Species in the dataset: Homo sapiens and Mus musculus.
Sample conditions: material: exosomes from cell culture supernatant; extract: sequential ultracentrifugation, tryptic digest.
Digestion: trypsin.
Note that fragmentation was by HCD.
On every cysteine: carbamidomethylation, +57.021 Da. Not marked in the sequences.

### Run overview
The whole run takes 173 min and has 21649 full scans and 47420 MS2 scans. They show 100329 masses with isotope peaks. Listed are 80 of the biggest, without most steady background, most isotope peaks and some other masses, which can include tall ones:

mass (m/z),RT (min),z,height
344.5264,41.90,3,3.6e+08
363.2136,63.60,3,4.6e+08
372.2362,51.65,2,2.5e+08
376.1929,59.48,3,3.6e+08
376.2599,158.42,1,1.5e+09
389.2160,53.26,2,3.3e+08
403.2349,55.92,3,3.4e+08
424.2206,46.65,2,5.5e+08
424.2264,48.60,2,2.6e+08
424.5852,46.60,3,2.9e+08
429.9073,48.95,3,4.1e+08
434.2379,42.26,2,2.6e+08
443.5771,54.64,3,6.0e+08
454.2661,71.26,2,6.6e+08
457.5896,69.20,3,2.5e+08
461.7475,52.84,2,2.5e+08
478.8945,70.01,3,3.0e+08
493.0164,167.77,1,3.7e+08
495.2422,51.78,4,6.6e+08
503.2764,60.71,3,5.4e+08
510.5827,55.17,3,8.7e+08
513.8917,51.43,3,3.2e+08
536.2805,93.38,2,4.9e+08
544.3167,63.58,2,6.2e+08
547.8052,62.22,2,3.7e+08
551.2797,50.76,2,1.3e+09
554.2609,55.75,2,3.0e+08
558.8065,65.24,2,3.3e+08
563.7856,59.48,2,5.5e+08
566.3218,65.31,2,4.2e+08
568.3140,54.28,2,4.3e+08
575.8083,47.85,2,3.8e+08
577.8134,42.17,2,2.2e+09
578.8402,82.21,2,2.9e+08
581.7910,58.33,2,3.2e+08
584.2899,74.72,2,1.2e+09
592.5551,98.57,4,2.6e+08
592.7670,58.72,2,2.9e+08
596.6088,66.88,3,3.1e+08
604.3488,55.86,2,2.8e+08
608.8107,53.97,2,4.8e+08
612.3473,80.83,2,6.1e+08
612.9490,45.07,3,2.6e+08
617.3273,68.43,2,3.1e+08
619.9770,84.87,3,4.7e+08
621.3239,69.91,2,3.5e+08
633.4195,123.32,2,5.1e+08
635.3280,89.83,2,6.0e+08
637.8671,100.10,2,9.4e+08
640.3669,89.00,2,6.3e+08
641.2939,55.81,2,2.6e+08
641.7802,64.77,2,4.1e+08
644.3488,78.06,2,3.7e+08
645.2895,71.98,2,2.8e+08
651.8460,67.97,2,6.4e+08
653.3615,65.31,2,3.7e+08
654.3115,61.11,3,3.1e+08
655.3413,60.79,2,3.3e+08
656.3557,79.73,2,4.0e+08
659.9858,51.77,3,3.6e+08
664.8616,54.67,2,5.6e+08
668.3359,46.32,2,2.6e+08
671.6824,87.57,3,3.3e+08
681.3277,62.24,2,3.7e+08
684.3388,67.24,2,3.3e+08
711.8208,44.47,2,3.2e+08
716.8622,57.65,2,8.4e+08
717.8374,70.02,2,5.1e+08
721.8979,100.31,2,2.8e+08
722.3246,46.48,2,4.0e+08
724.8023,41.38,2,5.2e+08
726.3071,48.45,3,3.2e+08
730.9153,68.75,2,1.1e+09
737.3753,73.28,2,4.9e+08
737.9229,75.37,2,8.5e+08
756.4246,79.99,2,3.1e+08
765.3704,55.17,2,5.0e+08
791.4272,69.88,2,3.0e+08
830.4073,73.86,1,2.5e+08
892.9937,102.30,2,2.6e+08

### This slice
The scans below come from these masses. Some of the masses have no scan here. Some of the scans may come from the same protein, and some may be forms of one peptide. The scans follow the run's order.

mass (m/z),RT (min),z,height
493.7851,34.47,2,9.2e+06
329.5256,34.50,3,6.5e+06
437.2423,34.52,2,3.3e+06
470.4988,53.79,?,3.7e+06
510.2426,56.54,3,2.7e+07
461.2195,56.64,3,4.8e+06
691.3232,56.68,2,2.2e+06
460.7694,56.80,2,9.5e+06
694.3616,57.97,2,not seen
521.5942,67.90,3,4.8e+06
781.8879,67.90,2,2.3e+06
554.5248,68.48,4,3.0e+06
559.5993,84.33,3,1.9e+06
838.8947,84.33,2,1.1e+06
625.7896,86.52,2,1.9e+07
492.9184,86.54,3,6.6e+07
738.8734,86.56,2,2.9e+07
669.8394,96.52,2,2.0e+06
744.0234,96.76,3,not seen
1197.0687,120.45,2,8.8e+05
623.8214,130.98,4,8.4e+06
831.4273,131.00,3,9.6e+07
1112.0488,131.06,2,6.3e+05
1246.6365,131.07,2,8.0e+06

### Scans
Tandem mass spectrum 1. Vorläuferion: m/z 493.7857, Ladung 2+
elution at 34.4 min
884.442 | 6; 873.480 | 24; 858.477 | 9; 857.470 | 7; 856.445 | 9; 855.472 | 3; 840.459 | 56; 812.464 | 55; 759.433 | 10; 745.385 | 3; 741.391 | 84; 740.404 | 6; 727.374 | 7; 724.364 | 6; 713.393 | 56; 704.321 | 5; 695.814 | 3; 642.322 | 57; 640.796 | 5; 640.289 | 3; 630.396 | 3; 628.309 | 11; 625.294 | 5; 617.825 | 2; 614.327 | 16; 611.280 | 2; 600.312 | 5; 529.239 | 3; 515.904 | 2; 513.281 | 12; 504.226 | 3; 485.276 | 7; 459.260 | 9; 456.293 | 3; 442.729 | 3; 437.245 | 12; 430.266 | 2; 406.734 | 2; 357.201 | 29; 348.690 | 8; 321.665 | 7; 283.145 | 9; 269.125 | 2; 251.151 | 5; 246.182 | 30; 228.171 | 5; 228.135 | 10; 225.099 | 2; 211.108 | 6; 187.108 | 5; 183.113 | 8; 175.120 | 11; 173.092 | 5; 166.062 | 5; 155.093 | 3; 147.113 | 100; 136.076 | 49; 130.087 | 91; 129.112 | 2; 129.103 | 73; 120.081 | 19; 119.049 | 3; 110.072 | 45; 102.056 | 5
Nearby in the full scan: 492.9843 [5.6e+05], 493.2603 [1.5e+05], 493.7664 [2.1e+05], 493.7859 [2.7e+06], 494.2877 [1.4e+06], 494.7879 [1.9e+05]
Candidate peptides:
  LNEREVVK, very strong
Protein: Heparin cofactor 2 (SERPIND1, P05546)
Peak labels: 147.113 = y1 | 246.182 = y2 | 630.396 = y5 | 759.433 = y6 | 873.480 = y7 | 437.245 = y7++ | 228.135 = b2 | 513.281 = b4 | 642.322 = b5 | 321.665 = b5++ | 741.391 = b6 | 840.459 = b7 | 129.103 = y1-H2O | 130.087 = y1-NH3 | 228.171 = y2-H2O | 855.472 = y7-H2O | 211.108 = b2-NH3 | 625.294 = b5-NH3 | 724.364 = b6-NH3 | 614.327 = a5 | 713.393 = a6 | 812.464 = a7 | 485.276 = p-NH3++ | 529.239 = NERE internal | 102.056 = imm(E) | 129.112 = imm(R)

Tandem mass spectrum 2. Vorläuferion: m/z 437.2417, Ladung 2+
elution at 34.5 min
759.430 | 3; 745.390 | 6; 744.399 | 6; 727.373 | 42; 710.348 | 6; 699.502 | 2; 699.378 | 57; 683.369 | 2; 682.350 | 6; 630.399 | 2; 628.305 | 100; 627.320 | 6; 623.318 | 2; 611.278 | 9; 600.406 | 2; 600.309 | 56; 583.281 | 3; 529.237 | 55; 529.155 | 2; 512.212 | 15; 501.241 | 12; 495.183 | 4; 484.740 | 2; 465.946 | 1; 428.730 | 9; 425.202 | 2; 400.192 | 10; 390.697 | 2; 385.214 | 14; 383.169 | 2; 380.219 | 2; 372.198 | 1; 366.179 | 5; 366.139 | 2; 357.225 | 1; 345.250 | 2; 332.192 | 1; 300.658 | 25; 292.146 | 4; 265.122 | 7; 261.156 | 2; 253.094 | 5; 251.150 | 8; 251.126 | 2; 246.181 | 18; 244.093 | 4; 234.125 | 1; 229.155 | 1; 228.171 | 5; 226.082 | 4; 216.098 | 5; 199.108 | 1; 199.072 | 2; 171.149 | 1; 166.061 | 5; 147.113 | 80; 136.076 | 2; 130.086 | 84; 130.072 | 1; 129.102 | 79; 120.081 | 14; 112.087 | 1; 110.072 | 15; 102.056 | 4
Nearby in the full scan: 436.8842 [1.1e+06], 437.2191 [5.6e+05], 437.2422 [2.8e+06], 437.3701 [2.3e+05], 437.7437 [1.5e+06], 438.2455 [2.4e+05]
Compared with scan 1, the neutral mass is about 113.09 Da lighter. Shared peaks include scan 1's y1, y2, y5 and y6. Moved by the same mass, divided by the ion's charge: scan 1's b4 to 400.192 (b3 here), b5 to 529.237 (b4 here), b5++ to 265.122 (b4++ here), b6 to 628.305 (b5 here), b7 to 727.373 (b6 here).
Candidate peptides:
  NEREVVK, very strong
Protein: Heparin cofactor 2 (SERPIND1, P05546)
Peak labels: 147.113 = y1 | 246.181 = y2 | 345.250 = y3 | 630.399 = y5 | 759.430 = y6 | 380.219 = y6++ | 244.093 = b2 | 400.192 = b3 | 529.237 = b4 | 265.122 = b4++ | 628.305 = b5 | 727.373 = b6 | 129.102 = y1-H2O | 130.086 = y1-NH3 | 228.171 = y2-H2O | 229.155 = y2-NH3 | 226.082 = b2-H2O | 383.169 = b3-NH3 | 512.212 = b4-NH3 | 611.278 = b5-NH3 | 710.348 = b6-NH3 | 216.098 = a2 | 372.198 = a3 | 501.241 = a4 | 600.309 = a5 | 699.378 = a6 | 428.730 = p-NH3++ | 102.056 = imm(E) | 112.087 = imm(R-NH3)

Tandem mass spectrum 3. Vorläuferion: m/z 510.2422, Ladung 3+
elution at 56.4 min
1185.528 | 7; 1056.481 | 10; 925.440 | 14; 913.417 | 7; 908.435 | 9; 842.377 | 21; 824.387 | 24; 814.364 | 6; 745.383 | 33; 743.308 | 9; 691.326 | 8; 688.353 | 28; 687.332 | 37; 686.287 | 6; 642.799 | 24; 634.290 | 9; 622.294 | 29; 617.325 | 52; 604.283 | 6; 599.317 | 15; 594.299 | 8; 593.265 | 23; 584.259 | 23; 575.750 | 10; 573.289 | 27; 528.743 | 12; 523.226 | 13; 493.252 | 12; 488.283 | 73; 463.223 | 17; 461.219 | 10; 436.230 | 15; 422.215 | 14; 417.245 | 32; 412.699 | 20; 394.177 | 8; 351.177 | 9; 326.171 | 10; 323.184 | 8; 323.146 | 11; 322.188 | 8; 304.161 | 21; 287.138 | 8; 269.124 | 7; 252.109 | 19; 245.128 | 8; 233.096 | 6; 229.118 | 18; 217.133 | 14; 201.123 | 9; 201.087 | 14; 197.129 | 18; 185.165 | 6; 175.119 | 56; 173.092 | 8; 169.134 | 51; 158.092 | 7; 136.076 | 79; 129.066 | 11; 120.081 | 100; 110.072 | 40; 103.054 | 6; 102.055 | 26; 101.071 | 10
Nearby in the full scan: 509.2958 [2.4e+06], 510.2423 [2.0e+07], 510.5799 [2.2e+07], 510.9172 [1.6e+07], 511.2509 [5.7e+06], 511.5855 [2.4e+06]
Candidate peptides:
  FPVEMTHNHNFR, very strong
Protein: Heparin cofactor 2 (SERPIND1, P05546)
Peak labels: 175.119 = y1 | 322.188 = y2 | 436.230 = y3 | 573.289 = y4 | 687.332 = y5 | 824.387 = y6 | 412.699 = y6++ | 925.440 = y7 | 463.223 = y7++ | 1056.481 = y8 | 528.743 = y8++ | 1185.528 = y9 | 593.265 = y9++ | 642.799 = y10++ | 691.326 = y11++ | 461.219 = y11+++ | 245.128 = b2 | 604.283 = b5 | 158.092 = y1-NH3 | 584.259 = y9-H2O++ | 634.290 = y10-NH3++ | 217.133 = a2 | 169.134 = PV-CO internal | 197.129 = PV internal | 201.123 = VE-CO internal | 229.118 = VE internal | 233.096 = MT internal | 252.109 = HN internal | 326.171 = PVE internal | 102.055 = imm(E) | 110.072 = imm(H) | 120.081 = imm(F)
Another precursor seems to contribute: VGGHAAEYGAEALER [z=3] - 304.161 = y2 | 351.177 = b4 | 417.245 = y3 | 422.215 = b5 | 488.283 = y4 | 493.252 = b6 | 617.325 = y5 | 622.294 = b7 | 745.383 = y7 | 842.377 = b9 | 913.417 = b10

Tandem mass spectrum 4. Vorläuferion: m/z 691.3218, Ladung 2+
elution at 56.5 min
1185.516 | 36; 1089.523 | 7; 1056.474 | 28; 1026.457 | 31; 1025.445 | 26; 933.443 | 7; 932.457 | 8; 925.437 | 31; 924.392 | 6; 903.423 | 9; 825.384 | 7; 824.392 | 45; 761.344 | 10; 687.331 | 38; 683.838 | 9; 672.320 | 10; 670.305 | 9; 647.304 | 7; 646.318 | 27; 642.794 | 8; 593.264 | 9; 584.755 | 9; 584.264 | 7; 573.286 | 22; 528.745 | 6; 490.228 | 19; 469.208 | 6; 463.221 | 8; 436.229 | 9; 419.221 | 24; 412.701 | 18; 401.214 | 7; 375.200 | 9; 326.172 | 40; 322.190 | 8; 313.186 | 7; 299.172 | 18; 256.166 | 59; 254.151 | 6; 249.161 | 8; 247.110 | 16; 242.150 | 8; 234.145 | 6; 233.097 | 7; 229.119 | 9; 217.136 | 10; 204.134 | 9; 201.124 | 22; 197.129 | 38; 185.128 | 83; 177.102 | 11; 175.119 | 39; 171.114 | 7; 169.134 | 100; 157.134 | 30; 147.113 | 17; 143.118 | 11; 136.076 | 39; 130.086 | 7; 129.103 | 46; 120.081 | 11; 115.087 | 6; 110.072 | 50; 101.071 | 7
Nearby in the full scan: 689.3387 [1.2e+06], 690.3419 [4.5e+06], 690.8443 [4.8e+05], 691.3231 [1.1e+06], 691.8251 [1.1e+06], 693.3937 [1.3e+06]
Against scan 3, this peptide measures about 147.08 Da lighter. Recurring here: that scan's y6++, y7, y7++, y8, y8++, y9, y9++ and y10++.
Candidate peptides:
  PVEMTHNHNFR, very strong
Protein: Heparin cofactor 2 (SERPIND1, P05546)
Peak labels: 175.119 = y1 | 322.190 = y2 | 436.229 = y3 | 573.286 = y4 | 687.331 = y5 | 824.392 = y6 | 412.701 = y6++ | 925.437 = y7 | 463.221 = y7++ | 1056.474 = y8 | 528.745 = y8++ | 1185.516 = y9 | 593.264 = y9++ | 642.794 = y10++ | 197.129 = b2 | 326.172 = b3 | 670.305 = y5-NH3 | 584.264 = y9-H2O++ | 584.755 = y9-NH3++ | 169.134 = a2 | 201.124 = VE-CO internal | 229.119 = VE internal | 233.097 = MT internal | 110.072 = imm(H) | 120.081 = imm(F)

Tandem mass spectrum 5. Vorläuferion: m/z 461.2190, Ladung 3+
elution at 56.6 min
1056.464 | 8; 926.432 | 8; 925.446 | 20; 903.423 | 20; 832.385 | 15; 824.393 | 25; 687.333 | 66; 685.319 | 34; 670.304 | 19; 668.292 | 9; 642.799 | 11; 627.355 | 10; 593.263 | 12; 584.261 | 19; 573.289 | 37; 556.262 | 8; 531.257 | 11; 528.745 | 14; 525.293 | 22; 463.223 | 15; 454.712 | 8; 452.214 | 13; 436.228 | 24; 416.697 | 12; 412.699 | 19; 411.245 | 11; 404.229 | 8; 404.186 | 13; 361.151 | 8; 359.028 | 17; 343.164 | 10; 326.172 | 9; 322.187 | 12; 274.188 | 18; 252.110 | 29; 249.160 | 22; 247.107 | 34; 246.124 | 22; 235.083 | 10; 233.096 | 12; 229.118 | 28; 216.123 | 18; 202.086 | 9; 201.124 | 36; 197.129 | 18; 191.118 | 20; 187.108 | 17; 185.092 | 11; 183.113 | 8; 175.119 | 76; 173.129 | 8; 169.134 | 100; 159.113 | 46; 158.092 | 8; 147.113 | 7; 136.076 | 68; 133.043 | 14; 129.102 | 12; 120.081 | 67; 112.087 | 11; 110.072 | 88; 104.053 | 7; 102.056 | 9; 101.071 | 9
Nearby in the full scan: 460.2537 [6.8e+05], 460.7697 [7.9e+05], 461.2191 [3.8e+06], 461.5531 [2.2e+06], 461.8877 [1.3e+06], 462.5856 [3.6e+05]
The same neutral mass as scan 4, at another charge and at about the same time. Recurring here: that scan's y5, y6, y6++, y7, y7++, y8++, y9++ and y10++.
Candidate peptides:
  PVEMTHNHNFR, very strong
Protein: Heparin cofactor 2 (SERPIND1, P05546)
Peak labels: 175.119 = y1 | 322.187 = y2 | 436.228 = y3 | 573.289 = y4 | 687.333 = y5 | 824.393 = y6 | 412.699 = y6++ | 925.446 = y7 | 463.223 = y7++ | 528.745 = y8++ | 593.263 = y9++ | 642.799 = y10++ | 197.129 = b2 | 326.172 = b3 | 158.092 = y1-NH3 | 556.262 = y4-NH3 | 670.304 = y5-NH3 | 404.186 = y6-NH3++ | 454.712 = y7-NH3++ | 584.261 = y9-H2O++ | 169.134 = a2 | 201.124 = VE-CO internal | 229.118 = VE internal | 233.096 = MT internal | 252.110 = HN internal | 102.056 = imm(E) | 104.053 = imm(M) | 110.072 = imm(H) | 112.087 = imm(R-NH3) | 120.081 = imm(F)

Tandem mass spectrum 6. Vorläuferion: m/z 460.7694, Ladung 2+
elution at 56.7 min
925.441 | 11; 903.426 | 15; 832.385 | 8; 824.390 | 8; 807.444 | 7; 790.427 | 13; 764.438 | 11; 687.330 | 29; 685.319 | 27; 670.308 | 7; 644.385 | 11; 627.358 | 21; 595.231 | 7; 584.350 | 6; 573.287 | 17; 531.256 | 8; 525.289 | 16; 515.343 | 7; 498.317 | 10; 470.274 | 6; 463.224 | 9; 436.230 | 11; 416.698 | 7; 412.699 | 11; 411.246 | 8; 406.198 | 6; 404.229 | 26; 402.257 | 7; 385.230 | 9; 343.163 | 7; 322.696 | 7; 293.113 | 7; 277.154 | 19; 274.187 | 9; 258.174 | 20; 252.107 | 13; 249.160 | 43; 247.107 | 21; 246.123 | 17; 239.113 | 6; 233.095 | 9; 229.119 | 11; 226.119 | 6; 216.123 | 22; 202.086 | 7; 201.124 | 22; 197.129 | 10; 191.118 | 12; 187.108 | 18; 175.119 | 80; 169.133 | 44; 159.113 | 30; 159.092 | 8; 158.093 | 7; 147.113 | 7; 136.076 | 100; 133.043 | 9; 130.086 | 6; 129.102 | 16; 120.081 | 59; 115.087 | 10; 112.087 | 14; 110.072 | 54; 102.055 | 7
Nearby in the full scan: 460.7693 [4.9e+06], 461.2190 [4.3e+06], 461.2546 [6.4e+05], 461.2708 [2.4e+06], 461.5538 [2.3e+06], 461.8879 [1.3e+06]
Candidate peptides:
  LYEIARR, strong
  IYEIARR, very weak
I/L variants: identical fragment masses.
Protein: Albumin (ALB, P02769, Bos taurus) (or a close relative), a common contaminant
Peak labels (top candidate): 175.119 = y1 | 402.257 = y3 | 515.343 = y4 | 258.174 = y4++ | 644.385 = y5 | 322.696 = y5++ | 807.444 = y6 | 404.229 = y6++ | 277.154 = b2 | 406.198 = b3 | 158.093 = y1-NH3 | 385.230 = y3-NH3 | 498.317 = y4-NH3 | 627.358 = y5-NH3 | 790.427 = y6-NH3 | 249.160 = a2 | 470.274 = EIAR internal | 102.055 = imm(E) | 112.087 = imm(R-NH3) | 136.076 = imm(Y)

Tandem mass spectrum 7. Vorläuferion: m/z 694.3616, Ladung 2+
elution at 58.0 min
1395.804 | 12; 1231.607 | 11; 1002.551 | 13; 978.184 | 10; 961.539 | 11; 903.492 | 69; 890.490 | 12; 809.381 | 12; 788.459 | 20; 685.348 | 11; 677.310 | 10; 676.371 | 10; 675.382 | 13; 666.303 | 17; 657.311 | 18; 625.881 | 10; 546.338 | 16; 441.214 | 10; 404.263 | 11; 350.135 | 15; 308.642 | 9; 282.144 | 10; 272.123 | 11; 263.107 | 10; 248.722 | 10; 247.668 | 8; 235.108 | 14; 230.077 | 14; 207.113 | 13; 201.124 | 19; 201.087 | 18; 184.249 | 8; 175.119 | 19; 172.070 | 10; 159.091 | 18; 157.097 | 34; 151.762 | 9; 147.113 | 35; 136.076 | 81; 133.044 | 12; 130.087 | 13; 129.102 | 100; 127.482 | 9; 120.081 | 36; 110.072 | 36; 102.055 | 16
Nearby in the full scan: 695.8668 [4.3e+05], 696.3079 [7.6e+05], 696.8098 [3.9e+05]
Candidate peptides:
  GVDNVDLEAATRK, very strong
Protein: D-3-phosphoglycerate dehydrogenase (PHGDH, O43175)
Peak labels: 147.113 = y1 | 404.263 = y3 | 546.338 = y5 | 675.382 = y6 | 788.459 = y7 | 903.492 = y8 | 1002.551 = y9 | 1231.607 = y11 | 157.097 = b2 | 272.123 = b3 | 130.087 = y1-NH3 | 129.102 = a2 | 685.348 = p-H2O++ | 201.087 = EA internal | 230.077 = DN internal | 102.055 = imm(E)

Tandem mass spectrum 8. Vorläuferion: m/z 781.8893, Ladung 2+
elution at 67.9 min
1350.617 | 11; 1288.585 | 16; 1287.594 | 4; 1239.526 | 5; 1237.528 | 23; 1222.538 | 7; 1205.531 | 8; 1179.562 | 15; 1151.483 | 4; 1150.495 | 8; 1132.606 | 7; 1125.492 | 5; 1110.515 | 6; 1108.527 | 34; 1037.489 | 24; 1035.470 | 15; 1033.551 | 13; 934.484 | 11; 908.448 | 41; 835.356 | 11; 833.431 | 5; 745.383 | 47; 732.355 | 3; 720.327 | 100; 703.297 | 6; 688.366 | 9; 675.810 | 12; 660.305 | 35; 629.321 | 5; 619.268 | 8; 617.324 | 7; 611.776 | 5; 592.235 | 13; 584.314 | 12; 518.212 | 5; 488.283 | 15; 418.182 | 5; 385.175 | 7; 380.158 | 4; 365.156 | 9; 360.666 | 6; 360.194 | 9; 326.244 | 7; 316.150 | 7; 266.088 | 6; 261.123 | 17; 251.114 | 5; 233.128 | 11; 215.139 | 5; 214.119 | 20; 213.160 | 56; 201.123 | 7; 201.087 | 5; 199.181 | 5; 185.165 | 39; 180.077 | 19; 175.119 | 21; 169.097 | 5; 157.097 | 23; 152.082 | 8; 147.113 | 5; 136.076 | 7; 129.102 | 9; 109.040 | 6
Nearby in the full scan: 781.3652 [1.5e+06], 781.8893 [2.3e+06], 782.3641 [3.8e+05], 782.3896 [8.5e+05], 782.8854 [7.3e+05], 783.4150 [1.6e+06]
Candidate peptides:
  VLISDSLDPCCRK, very strong
Protein: D-3-phosphoglycerate dehydrogenase (PHGDH, O43175)
Peak labels: 147.113 = y1 | 720.327 = y5 | 835.356 = y6 | 418.182 = y6++ | 1035.470 = y8 | 1150.495 = y9 | 1237.528 = y10 | 619.268 = y10++ | 1350.617 = y11 | 675.810 = y11++ | 732.355 = y12++ | 213.160 = b2 | 326.244 = b3 | 129.102 = y1-H2O | 703.297 = y5-NH3 | 185.165 = a2 | 316.150 = ISD internal

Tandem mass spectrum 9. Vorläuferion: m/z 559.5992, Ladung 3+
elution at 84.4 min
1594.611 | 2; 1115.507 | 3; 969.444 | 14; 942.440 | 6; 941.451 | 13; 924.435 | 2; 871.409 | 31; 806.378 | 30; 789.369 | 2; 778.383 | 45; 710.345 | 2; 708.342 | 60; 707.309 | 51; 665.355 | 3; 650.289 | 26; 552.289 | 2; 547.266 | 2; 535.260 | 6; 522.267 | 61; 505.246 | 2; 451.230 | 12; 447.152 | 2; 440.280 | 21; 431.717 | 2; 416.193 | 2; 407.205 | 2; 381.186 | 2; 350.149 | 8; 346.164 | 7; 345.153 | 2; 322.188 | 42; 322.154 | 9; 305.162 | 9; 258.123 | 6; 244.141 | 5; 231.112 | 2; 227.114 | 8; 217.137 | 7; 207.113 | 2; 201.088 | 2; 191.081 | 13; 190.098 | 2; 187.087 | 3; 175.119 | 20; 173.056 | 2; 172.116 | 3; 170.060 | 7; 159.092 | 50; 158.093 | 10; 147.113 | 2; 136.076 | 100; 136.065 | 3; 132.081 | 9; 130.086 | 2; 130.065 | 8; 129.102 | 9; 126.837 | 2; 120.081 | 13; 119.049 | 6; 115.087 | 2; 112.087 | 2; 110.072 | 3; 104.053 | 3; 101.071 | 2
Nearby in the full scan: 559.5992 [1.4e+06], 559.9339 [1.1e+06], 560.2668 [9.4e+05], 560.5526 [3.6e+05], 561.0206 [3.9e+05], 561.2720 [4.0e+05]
Candidate peptides:
  SRYQDGVYWAEFR, very strong
Protein: Angiopoietin-related protein 2 (ANGPTL2, Q9UKU9) (or a close relative)
Peak labels: 175.119 = y1 | 322.188 = y2 | 451.230 = y3 | 522.267 = y4 | 708.342 = y5 | 871.409 = y6 | 244.141 = b2 | 407.205 = b3 | 535.260 = b4 | 650.289 = b5 | 707.309 = b6 | 806.378 = b7 | 969.444 = b8 | 158.093 = y1-NH3 | 305.162 = y2-NH3 | 346.164 = y5-NH3++ | 227.114 = b2-NH3 | 345.153 = b6-H2O++ | 778.383 = a7 | 941.451 = a8 | 173.056 = DG internal | 201.088 = AE internal | 258.123 = WA internal | 322.154 = YW-CO internal | 350.149 = YW internal | 101.071 = imm(Q) | 112.087 = imm(R-NH3) | 120.081 = imm(F) | 136.076 = imm(Y) | 159.092 = imm(W)

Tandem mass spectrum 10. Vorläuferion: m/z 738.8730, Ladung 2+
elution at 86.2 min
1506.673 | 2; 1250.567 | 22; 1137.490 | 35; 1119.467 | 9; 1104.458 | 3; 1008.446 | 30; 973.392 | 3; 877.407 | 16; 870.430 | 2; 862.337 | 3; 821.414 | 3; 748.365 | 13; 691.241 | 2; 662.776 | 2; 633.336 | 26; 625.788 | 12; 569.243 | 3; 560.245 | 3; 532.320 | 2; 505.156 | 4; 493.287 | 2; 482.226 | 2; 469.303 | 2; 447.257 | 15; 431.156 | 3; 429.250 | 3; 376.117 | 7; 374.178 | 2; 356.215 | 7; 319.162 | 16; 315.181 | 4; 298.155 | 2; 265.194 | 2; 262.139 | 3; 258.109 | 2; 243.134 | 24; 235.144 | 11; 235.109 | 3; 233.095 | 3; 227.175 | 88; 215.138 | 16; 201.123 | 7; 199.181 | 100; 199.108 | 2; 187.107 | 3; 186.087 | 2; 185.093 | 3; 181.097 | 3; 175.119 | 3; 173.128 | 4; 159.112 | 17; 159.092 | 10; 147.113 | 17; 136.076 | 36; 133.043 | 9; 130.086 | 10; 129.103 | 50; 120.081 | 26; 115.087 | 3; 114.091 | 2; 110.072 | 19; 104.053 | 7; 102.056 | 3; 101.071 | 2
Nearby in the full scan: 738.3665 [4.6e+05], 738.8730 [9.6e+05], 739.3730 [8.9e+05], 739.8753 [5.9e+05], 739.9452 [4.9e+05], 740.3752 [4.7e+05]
Candidate peptides:
  LLIEMEDWKGDK, very strong
Protein: Fibrinogen beta chain (FGB, P02675)
Peak labels: 147.113 = y1 | 262.139 = y2 | 319.162 = y3 | 447.257 = y4 | 633.336 = y5 | 748.365 = y6 | 877.407 = y7 | 1008.446 = y8 | 1137.490 = y9 | 569.243 = y9++ | 1250.567 = y10 | 625.788 = y10++ | 227.175 = b2 | 469.303 = b4 | 129.103 = y1-H2O | 130.086 = y1-NH3 | 429.250 = y4-H2O | 560.245 = y9-H2O++ | 199.181 = a2 | 215.138 = IE-CO internal | 243.134 = IE internal | 315.181 = WK internal | 376.117 = MED internal | 431.156 = EDW internal | 505.156 = EMED internal | 102.056 = imm(E) | 104.053 = imm(M) | 159.092 = imm(W)

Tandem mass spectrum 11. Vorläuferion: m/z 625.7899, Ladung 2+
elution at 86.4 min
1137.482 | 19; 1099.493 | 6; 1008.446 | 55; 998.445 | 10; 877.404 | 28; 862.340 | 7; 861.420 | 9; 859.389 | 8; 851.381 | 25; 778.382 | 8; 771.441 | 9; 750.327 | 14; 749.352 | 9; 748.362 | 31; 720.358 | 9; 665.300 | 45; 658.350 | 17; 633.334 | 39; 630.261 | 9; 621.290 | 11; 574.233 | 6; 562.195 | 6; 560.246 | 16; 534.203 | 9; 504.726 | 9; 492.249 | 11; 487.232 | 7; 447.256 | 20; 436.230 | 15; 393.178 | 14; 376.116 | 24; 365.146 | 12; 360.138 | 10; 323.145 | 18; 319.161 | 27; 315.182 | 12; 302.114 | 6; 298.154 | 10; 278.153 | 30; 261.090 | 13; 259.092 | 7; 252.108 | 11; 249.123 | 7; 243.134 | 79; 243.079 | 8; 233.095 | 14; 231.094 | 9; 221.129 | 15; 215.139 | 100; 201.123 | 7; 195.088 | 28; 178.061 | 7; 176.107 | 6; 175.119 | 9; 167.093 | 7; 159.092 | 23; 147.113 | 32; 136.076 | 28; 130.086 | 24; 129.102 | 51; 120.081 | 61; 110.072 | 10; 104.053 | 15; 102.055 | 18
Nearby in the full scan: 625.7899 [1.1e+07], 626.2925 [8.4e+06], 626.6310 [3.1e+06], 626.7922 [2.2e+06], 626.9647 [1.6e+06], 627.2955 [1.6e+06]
Against scan 10, the neutral mass is about 226.17 Da lighter. Recurring here: that scan's y1, y3, y4, y5, y6, y7, y8 and y9. Moved by the same mass: that scan's b4 to 243.134 (b2 here).
Candidate peptides:
  IEMEDWKGDK, very strong
Protein: Fibrinogen beta chain (FGB, P02675)
Peak labels: 147.113 = y1 | 319.161 = y3 | 447.256 = y4 | 633.334 = y5 | 748.362 = y6 | 877.404 = y7 | 1008.446 = y8 | 504.726 = y8++ | 1137.482 = y9 | 243.134 = b2 | 129.102 = y1-H2O | 130.086 = y1-NH3 | 859.389 = y7-H2O | 560.246 = y9-H2O++ | 215.139 = a2 | 233.095 = EM-CO internal | 243.079 = EM-H2O internal | 261.090 = EM internal | 302.114 = DW internal | 315.182 = WK internal | 376.116 = MED internal | 487.232 = DWKG internal | 562.195 = MEDW internal | 102.055 = imm(E) | 104.053 = imm(M) | 159.092 = imm(W)

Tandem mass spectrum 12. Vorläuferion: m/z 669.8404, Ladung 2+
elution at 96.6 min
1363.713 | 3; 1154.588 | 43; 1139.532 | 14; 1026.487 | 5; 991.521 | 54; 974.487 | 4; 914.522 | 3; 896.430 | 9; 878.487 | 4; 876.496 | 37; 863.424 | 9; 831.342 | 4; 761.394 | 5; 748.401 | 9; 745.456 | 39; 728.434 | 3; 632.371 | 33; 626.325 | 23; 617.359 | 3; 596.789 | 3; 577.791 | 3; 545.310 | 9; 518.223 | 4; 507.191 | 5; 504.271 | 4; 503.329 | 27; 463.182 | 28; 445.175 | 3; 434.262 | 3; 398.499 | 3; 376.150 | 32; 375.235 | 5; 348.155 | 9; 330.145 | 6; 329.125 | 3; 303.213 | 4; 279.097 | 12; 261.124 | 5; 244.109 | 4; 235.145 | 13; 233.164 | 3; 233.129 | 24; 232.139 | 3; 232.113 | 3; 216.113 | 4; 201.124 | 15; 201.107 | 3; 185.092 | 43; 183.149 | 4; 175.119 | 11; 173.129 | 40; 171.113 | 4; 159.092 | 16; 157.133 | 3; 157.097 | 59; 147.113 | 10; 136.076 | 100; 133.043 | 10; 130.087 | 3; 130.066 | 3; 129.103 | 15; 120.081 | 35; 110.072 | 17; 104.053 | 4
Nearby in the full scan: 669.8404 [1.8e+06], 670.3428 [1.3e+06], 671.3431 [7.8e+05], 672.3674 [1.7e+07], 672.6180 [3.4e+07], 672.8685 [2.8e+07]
Candidate peptides:
  SPYDMLESIRK, very strong
Protein: Annexin A2 (ANXA2, P07355) (or a close relative)
Peak labels: 147.113 = y1 | 303.213 = y2 | 503.329 = y4 | 632.371 = y5 | 745.456 = y6 | 876.496 = y7 | 991.521 = y8 | 1154.588 = y9 | 577.791 = y9++ | 626.325 = y10++ | 185.092 = b2 | 348.155 = b3 | 463.182 = b4 | 596.789 = b10++ | 129.103 = y1-H2O | 130.087 = y1-NH3 | 728.434 = y6-NH3 | 330.145 = b3-H2O | 445.175 = b4-H2O | 157.097 = a2 | 173.129 = SI-CO internal | 201.124 = SI internal | 233.129 = PY-CO internal | 261.124 = PY internal | 279.097 = YD internal | 376.150 = PYD internal | 507.191 = PYDM internal | 104.053 = imm(M) | 136.076 = imm(Y)

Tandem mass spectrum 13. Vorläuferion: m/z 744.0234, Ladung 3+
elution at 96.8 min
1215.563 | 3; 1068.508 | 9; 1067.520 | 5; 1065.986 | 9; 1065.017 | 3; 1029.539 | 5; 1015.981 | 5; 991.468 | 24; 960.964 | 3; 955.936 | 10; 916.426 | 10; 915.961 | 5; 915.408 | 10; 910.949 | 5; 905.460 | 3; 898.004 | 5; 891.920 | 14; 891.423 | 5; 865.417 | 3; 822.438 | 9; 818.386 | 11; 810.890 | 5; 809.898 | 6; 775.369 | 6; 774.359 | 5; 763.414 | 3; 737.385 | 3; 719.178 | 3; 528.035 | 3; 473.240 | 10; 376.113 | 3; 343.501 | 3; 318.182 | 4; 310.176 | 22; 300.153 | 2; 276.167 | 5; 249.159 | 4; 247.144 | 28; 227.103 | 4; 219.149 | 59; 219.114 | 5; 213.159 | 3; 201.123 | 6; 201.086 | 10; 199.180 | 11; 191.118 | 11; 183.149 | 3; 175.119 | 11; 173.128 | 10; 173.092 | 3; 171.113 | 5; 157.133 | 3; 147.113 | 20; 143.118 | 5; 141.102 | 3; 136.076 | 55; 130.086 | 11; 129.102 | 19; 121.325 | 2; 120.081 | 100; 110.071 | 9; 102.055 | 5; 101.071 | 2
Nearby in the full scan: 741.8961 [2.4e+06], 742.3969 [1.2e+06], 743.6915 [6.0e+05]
Candidate peptides:
  VFAEYASFRLEPESEYYK via the M+2 peak, very strong
Protein: Angiopoietin-related protein 2 (ANGPTL2, Q9UKU9)
Peak labels: 147.113 = y1 | 310.176 = y2 | 473.240 = y3 | 774.359 = y12++ | 809.898 = y13++ | 891.423 = y14++ | 955.936 = y15++ | 991.468 = y16++ | 1065.017 = y17++ | 247.144 = b2 | 318.182 = b3 | 915.408 = b8 | 129.102 = y1-H2O | 130.086 = y1-NH3 | 219.149 = a2 | 173.092 = AE-CO internal | 191.118 = FA-CO internal | 201.086 = AE internal | 219.114 = FA internal | 227.103 = EP internal | 102.055 = imm(E) | 120.081 = imm(F) | 136.076 = imm(Y) | 891.920 = y14++ M+1

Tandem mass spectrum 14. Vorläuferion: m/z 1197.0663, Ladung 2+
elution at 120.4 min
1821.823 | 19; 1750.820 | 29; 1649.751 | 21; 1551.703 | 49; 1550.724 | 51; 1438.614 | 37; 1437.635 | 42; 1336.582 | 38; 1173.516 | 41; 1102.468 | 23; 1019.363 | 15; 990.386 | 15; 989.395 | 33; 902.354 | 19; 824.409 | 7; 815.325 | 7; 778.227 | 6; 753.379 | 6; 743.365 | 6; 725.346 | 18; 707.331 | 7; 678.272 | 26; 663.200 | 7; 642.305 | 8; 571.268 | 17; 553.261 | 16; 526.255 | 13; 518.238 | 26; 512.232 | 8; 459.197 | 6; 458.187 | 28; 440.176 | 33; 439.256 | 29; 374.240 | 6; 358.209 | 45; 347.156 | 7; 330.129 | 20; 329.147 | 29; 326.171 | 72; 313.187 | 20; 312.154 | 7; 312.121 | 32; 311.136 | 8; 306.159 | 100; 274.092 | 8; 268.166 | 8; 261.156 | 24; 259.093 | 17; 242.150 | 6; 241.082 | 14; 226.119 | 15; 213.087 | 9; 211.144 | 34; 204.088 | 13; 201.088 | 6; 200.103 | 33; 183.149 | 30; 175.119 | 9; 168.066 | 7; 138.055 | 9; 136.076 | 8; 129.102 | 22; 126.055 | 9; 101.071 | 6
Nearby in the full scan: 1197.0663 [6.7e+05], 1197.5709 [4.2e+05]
Candidate peptides:
  EEAQLATVLAYALSSH(+15.99)CPEMR via the M+1 peak, weak
  EEAQLATVLAYALSSHCPEM(+15.99)R via the M+1 peak, very weak
  EEAQLATVLAYALSSHCP(+15.99)EMR via the M+1 peak, very weak
Localization is not certain.
Protein: Beta-1,4-glucuronyltransferase 1 (B4gat1, Q8BWP8, Mus musculus)
Peak labels (top candidate): 175.119 = y1 | 306.159 = y2 | 1437.635 = y12 | 1550.724 = y13 | 1649.751 = y14 | 1750.820 = y15 | 259.093 = b2 | 330.129 = b3 | 458.187 = b4 | 571.268 = b5 | 642.305 = b6 | 743.365 = b7 | 241.082 = b2-H2O | 312.121 = b3-H2O | 440.176 = b4-H2O | 553.261 = b5-H2O | 725.346 = b7-H2O | 824.409 = b8-H2O | 311.136 = EAQ-H2O internal | 313.187 = AQL internal | 329.147 = EAQ internal | 101.071 = imm(Q) | 136.076 = imm(Y)

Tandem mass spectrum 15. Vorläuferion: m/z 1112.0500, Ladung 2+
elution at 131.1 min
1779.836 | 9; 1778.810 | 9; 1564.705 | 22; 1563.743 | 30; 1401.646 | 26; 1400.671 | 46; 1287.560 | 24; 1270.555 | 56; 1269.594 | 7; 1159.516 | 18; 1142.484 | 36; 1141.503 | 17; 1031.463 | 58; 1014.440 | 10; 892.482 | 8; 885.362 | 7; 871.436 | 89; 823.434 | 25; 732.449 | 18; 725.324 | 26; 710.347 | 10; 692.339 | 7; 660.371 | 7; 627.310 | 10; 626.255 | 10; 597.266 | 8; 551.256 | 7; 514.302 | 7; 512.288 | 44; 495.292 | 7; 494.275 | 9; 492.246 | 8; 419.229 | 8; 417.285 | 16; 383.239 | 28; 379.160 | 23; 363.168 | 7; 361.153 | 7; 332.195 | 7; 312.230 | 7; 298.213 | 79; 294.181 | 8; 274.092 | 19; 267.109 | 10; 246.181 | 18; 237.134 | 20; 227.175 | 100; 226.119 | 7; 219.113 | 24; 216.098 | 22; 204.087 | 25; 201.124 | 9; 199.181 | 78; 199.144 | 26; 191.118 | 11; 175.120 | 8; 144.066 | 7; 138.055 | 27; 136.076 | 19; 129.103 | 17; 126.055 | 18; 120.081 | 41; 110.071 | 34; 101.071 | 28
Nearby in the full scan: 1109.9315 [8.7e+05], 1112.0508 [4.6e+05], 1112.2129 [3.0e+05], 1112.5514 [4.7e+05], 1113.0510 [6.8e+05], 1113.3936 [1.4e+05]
Candidate peptides:
  LIAFSQYLQQCPFDEHVK, very strong
Protein: Albumin (ALB, P02769, Bos taurus), a common contaminant
Peak labels: 246.181 = y2 | 383.239 = y3 | 512.288 = y4 | 627.310 = y5 | 871.436 = y7 | 1031.463 = y8 | 1159.516 = y9 | 1400.671 = y11 | 1563.743 = y12 | 1778.810 = y14 | 227.175 = b2 | 298.213 = b3 | 660.371 = b6 | 823.434 = b7 | 129.103 = y1-H2O | 494.275 = y4-H2O | 1014.440 = y8-NH3 | 1141.503 = y9-H2O | 1142.484 = y9-NH3 | 1270.555 = y10-NH3 | 514.302 = b5-H2O | 199.181 = a2 | 191.118 = AF-CO internal | 216.098 = SQ internal | 219.113 = AF internal | 237.134 = HV internal | 267.109 = EH internal | 332.195 = IAF internal | 361.153 = SQY-H2O internal | 363.168 = FSQ internal | 379.160 = SQY internal | 419.229 = IAFS internal | 492.246 = SQYL internal | 626.255 = PFDEH internal | 725.324 = PFDEHV internal | 101.071 = imm(Q) | 110.071 = imm(H) | 120.081 = imm(F) | 136.076 = imm(Y)

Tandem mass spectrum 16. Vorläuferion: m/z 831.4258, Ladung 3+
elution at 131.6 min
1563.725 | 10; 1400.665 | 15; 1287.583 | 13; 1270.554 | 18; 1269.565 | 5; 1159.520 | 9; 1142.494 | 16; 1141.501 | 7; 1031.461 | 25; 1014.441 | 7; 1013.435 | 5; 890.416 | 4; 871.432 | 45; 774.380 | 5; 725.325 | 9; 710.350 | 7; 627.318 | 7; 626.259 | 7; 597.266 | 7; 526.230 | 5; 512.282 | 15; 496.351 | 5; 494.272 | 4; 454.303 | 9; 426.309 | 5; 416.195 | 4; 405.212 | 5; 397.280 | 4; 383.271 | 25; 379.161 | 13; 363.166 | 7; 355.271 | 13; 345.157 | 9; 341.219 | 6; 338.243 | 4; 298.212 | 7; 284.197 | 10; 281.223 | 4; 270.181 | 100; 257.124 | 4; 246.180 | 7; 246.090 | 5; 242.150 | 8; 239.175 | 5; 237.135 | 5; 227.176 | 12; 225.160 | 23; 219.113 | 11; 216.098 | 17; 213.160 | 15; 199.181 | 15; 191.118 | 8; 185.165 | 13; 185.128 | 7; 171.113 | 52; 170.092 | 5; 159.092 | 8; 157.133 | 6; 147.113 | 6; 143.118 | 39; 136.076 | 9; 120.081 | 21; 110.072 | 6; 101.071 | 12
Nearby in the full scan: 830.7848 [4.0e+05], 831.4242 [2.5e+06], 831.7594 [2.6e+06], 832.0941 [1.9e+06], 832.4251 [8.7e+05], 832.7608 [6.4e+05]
Against scan 15, this peptide measures about 269.17 Da heavier. Shared peaks include that scan's y2, y4, y5, y7, y8, y9, y11 and y12. Shifted by that mass: that scan's b2 to 496.351 (b5 here).
Candidate peptides:
  GLVLIAFSQYLQQCPFDEHVK, very strong
Protein: Albumin (ALB, P02769, Bos taurus), a common contaminant
Peak labels: 147.113 = y1 | 246.180 = y2 | 512.282 = y4 | 627.318 = y5 | 774.380 = y6 | 871.432 = y7 | 1031.461 = y8 | 1159.520 = y9 | 1287.583 = y10 | 1400.665 = y11 | 1563.725 = y12 | 171.113 = b2 | 270.181 = b3 | 383.271 = b4 | 496.351 = b5 | 494.272 = y4-H2O | 1014.441 = y8-NH3 | 1141.501 = y9-H2O | 1142.494 = y9-NH3 | 1269.565 = y10-H2O | 1270.554 = y10-NH3 | 143.118 = a2 | 355.271 = a4 | 157.133 = IA-CO internal | 185.128 = IA internal | 185.165 = LV-CO internal | 191.118 = AF-CO internal | 199.181 = LI-CO internal | 213.160 = LV internal | 216.098 = SQ internal | 219.113 = AF internal | 227.176 = LI internal | 237.135 = HV internal | 242.150 = LQ internal | 257.124 = QQ internal | 298.212 = LIA internal | 345.157 = FSQ-H2O internal | 363.166 = FSQ internal | 379.161 = SQY internal | 397.280 = VLIA internal | 405.212 = QYL internal | 526.230 = FSQY internal | 626.259 = PFDEH internal | 725.325 = PFDEHV internal | 101.071 = imm(Q) | 110.072 = imm(H) | 120.081 = imm(F) | 136.076 = imm(Y)

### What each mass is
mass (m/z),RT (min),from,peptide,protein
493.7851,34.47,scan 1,LNEREVVK,SERPIND1
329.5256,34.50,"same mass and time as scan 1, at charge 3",LNEREVVK,SERPIND1
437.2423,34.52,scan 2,NEREVVK,SERPIND1
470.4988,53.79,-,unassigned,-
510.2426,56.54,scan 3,FPVEMTHNHNFR,SERPIND1
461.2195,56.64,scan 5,PVEMTHNHNFR,SERPIND1
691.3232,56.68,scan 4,PVEMTHNHNFR,SERPIND1
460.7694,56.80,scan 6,LYEIARR,"ALB of Bos taurus (or a close relative), a contaminant"
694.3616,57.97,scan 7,GVDNVDLEAATRK,PHGDH
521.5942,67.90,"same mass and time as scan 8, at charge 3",VLISDSLDPCCRK,PHGDH
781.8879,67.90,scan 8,VLISDSLDPCCRK,PHGDH
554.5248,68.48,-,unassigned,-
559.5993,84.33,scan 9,SRYQDGVYWAEFR,ANGPTL2 (or a close relative)
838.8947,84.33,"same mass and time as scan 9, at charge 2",SRYQDGVYWAEFR,ANGPTL2 (or a close relative)
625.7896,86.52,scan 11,IEMEDWKGDK,FGB
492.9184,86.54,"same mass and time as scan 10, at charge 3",LLIEMEDWKGDK,FGB
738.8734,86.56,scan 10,LLIEMEDWKGDK,FGB
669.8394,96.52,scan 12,SPYDMLESIRK,ANXA2 (or a close relative)
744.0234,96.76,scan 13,VFAEYASFRLEPESEYYK via the M+2 peak,ANGPTL2
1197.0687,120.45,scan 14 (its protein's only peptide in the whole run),EEAQLATVLAYALSSH(+15.99)CPEMR via the M+1 peak (site uncertain),B4gat1 (rests on one peptide)
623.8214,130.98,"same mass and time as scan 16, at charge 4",GLVLIAFSQYLQQCPFDEHVK,"ALB of Bos taurus, a contaminant"
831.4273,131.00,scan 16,GLVLIAFSQYLQQCPFDEHVK,"ALB of Bos taurus, a contaminant"
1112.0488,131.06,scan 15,LIAFSQYLQQCPFDEHVK,"ALB of Bos taurus, a contaminant"
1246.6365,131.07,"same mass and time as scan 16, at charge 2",GLVLIAFSQYLQQCPFDEHVK,"ALB of Bos taurus, a contaminant"

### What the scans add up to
- Scans 1, 2, 3, 4 and 5: 4 peptides of Heparin cofactor 2 (SERPIND1, P05546). These scans cover residues 303-322 of its 499 residues.
- Scans 6, 15 and 16: 3 peptides of Albumin (ALB, P02769, Bos taurus), a common contaminant. These scans cover residues 45-65 and 162-168 of its 607 residues. 1 of the peptides could also come from a close relative.
- Scans 7 and 8: 2 peptides of D-3-phosphoglycerate dehydrogenase (PHGDH, O43175). These scans cover residues 9-21 and 79-91 of its 533 residues.
- Scans 9 and 13: 2 peptides of Angiopoietin-related protein 2 (ANGPTL2, Q9UKU9). These scans cover residues 377-394 and 460-472 of its 493 residues. 1 of the peptides could also come from a close relative.
- Scans 10 and 11: 2 peptides of Fibrinogen beta chain (FGB, P02675). These scans cover residues 340-351 of its 491 residues.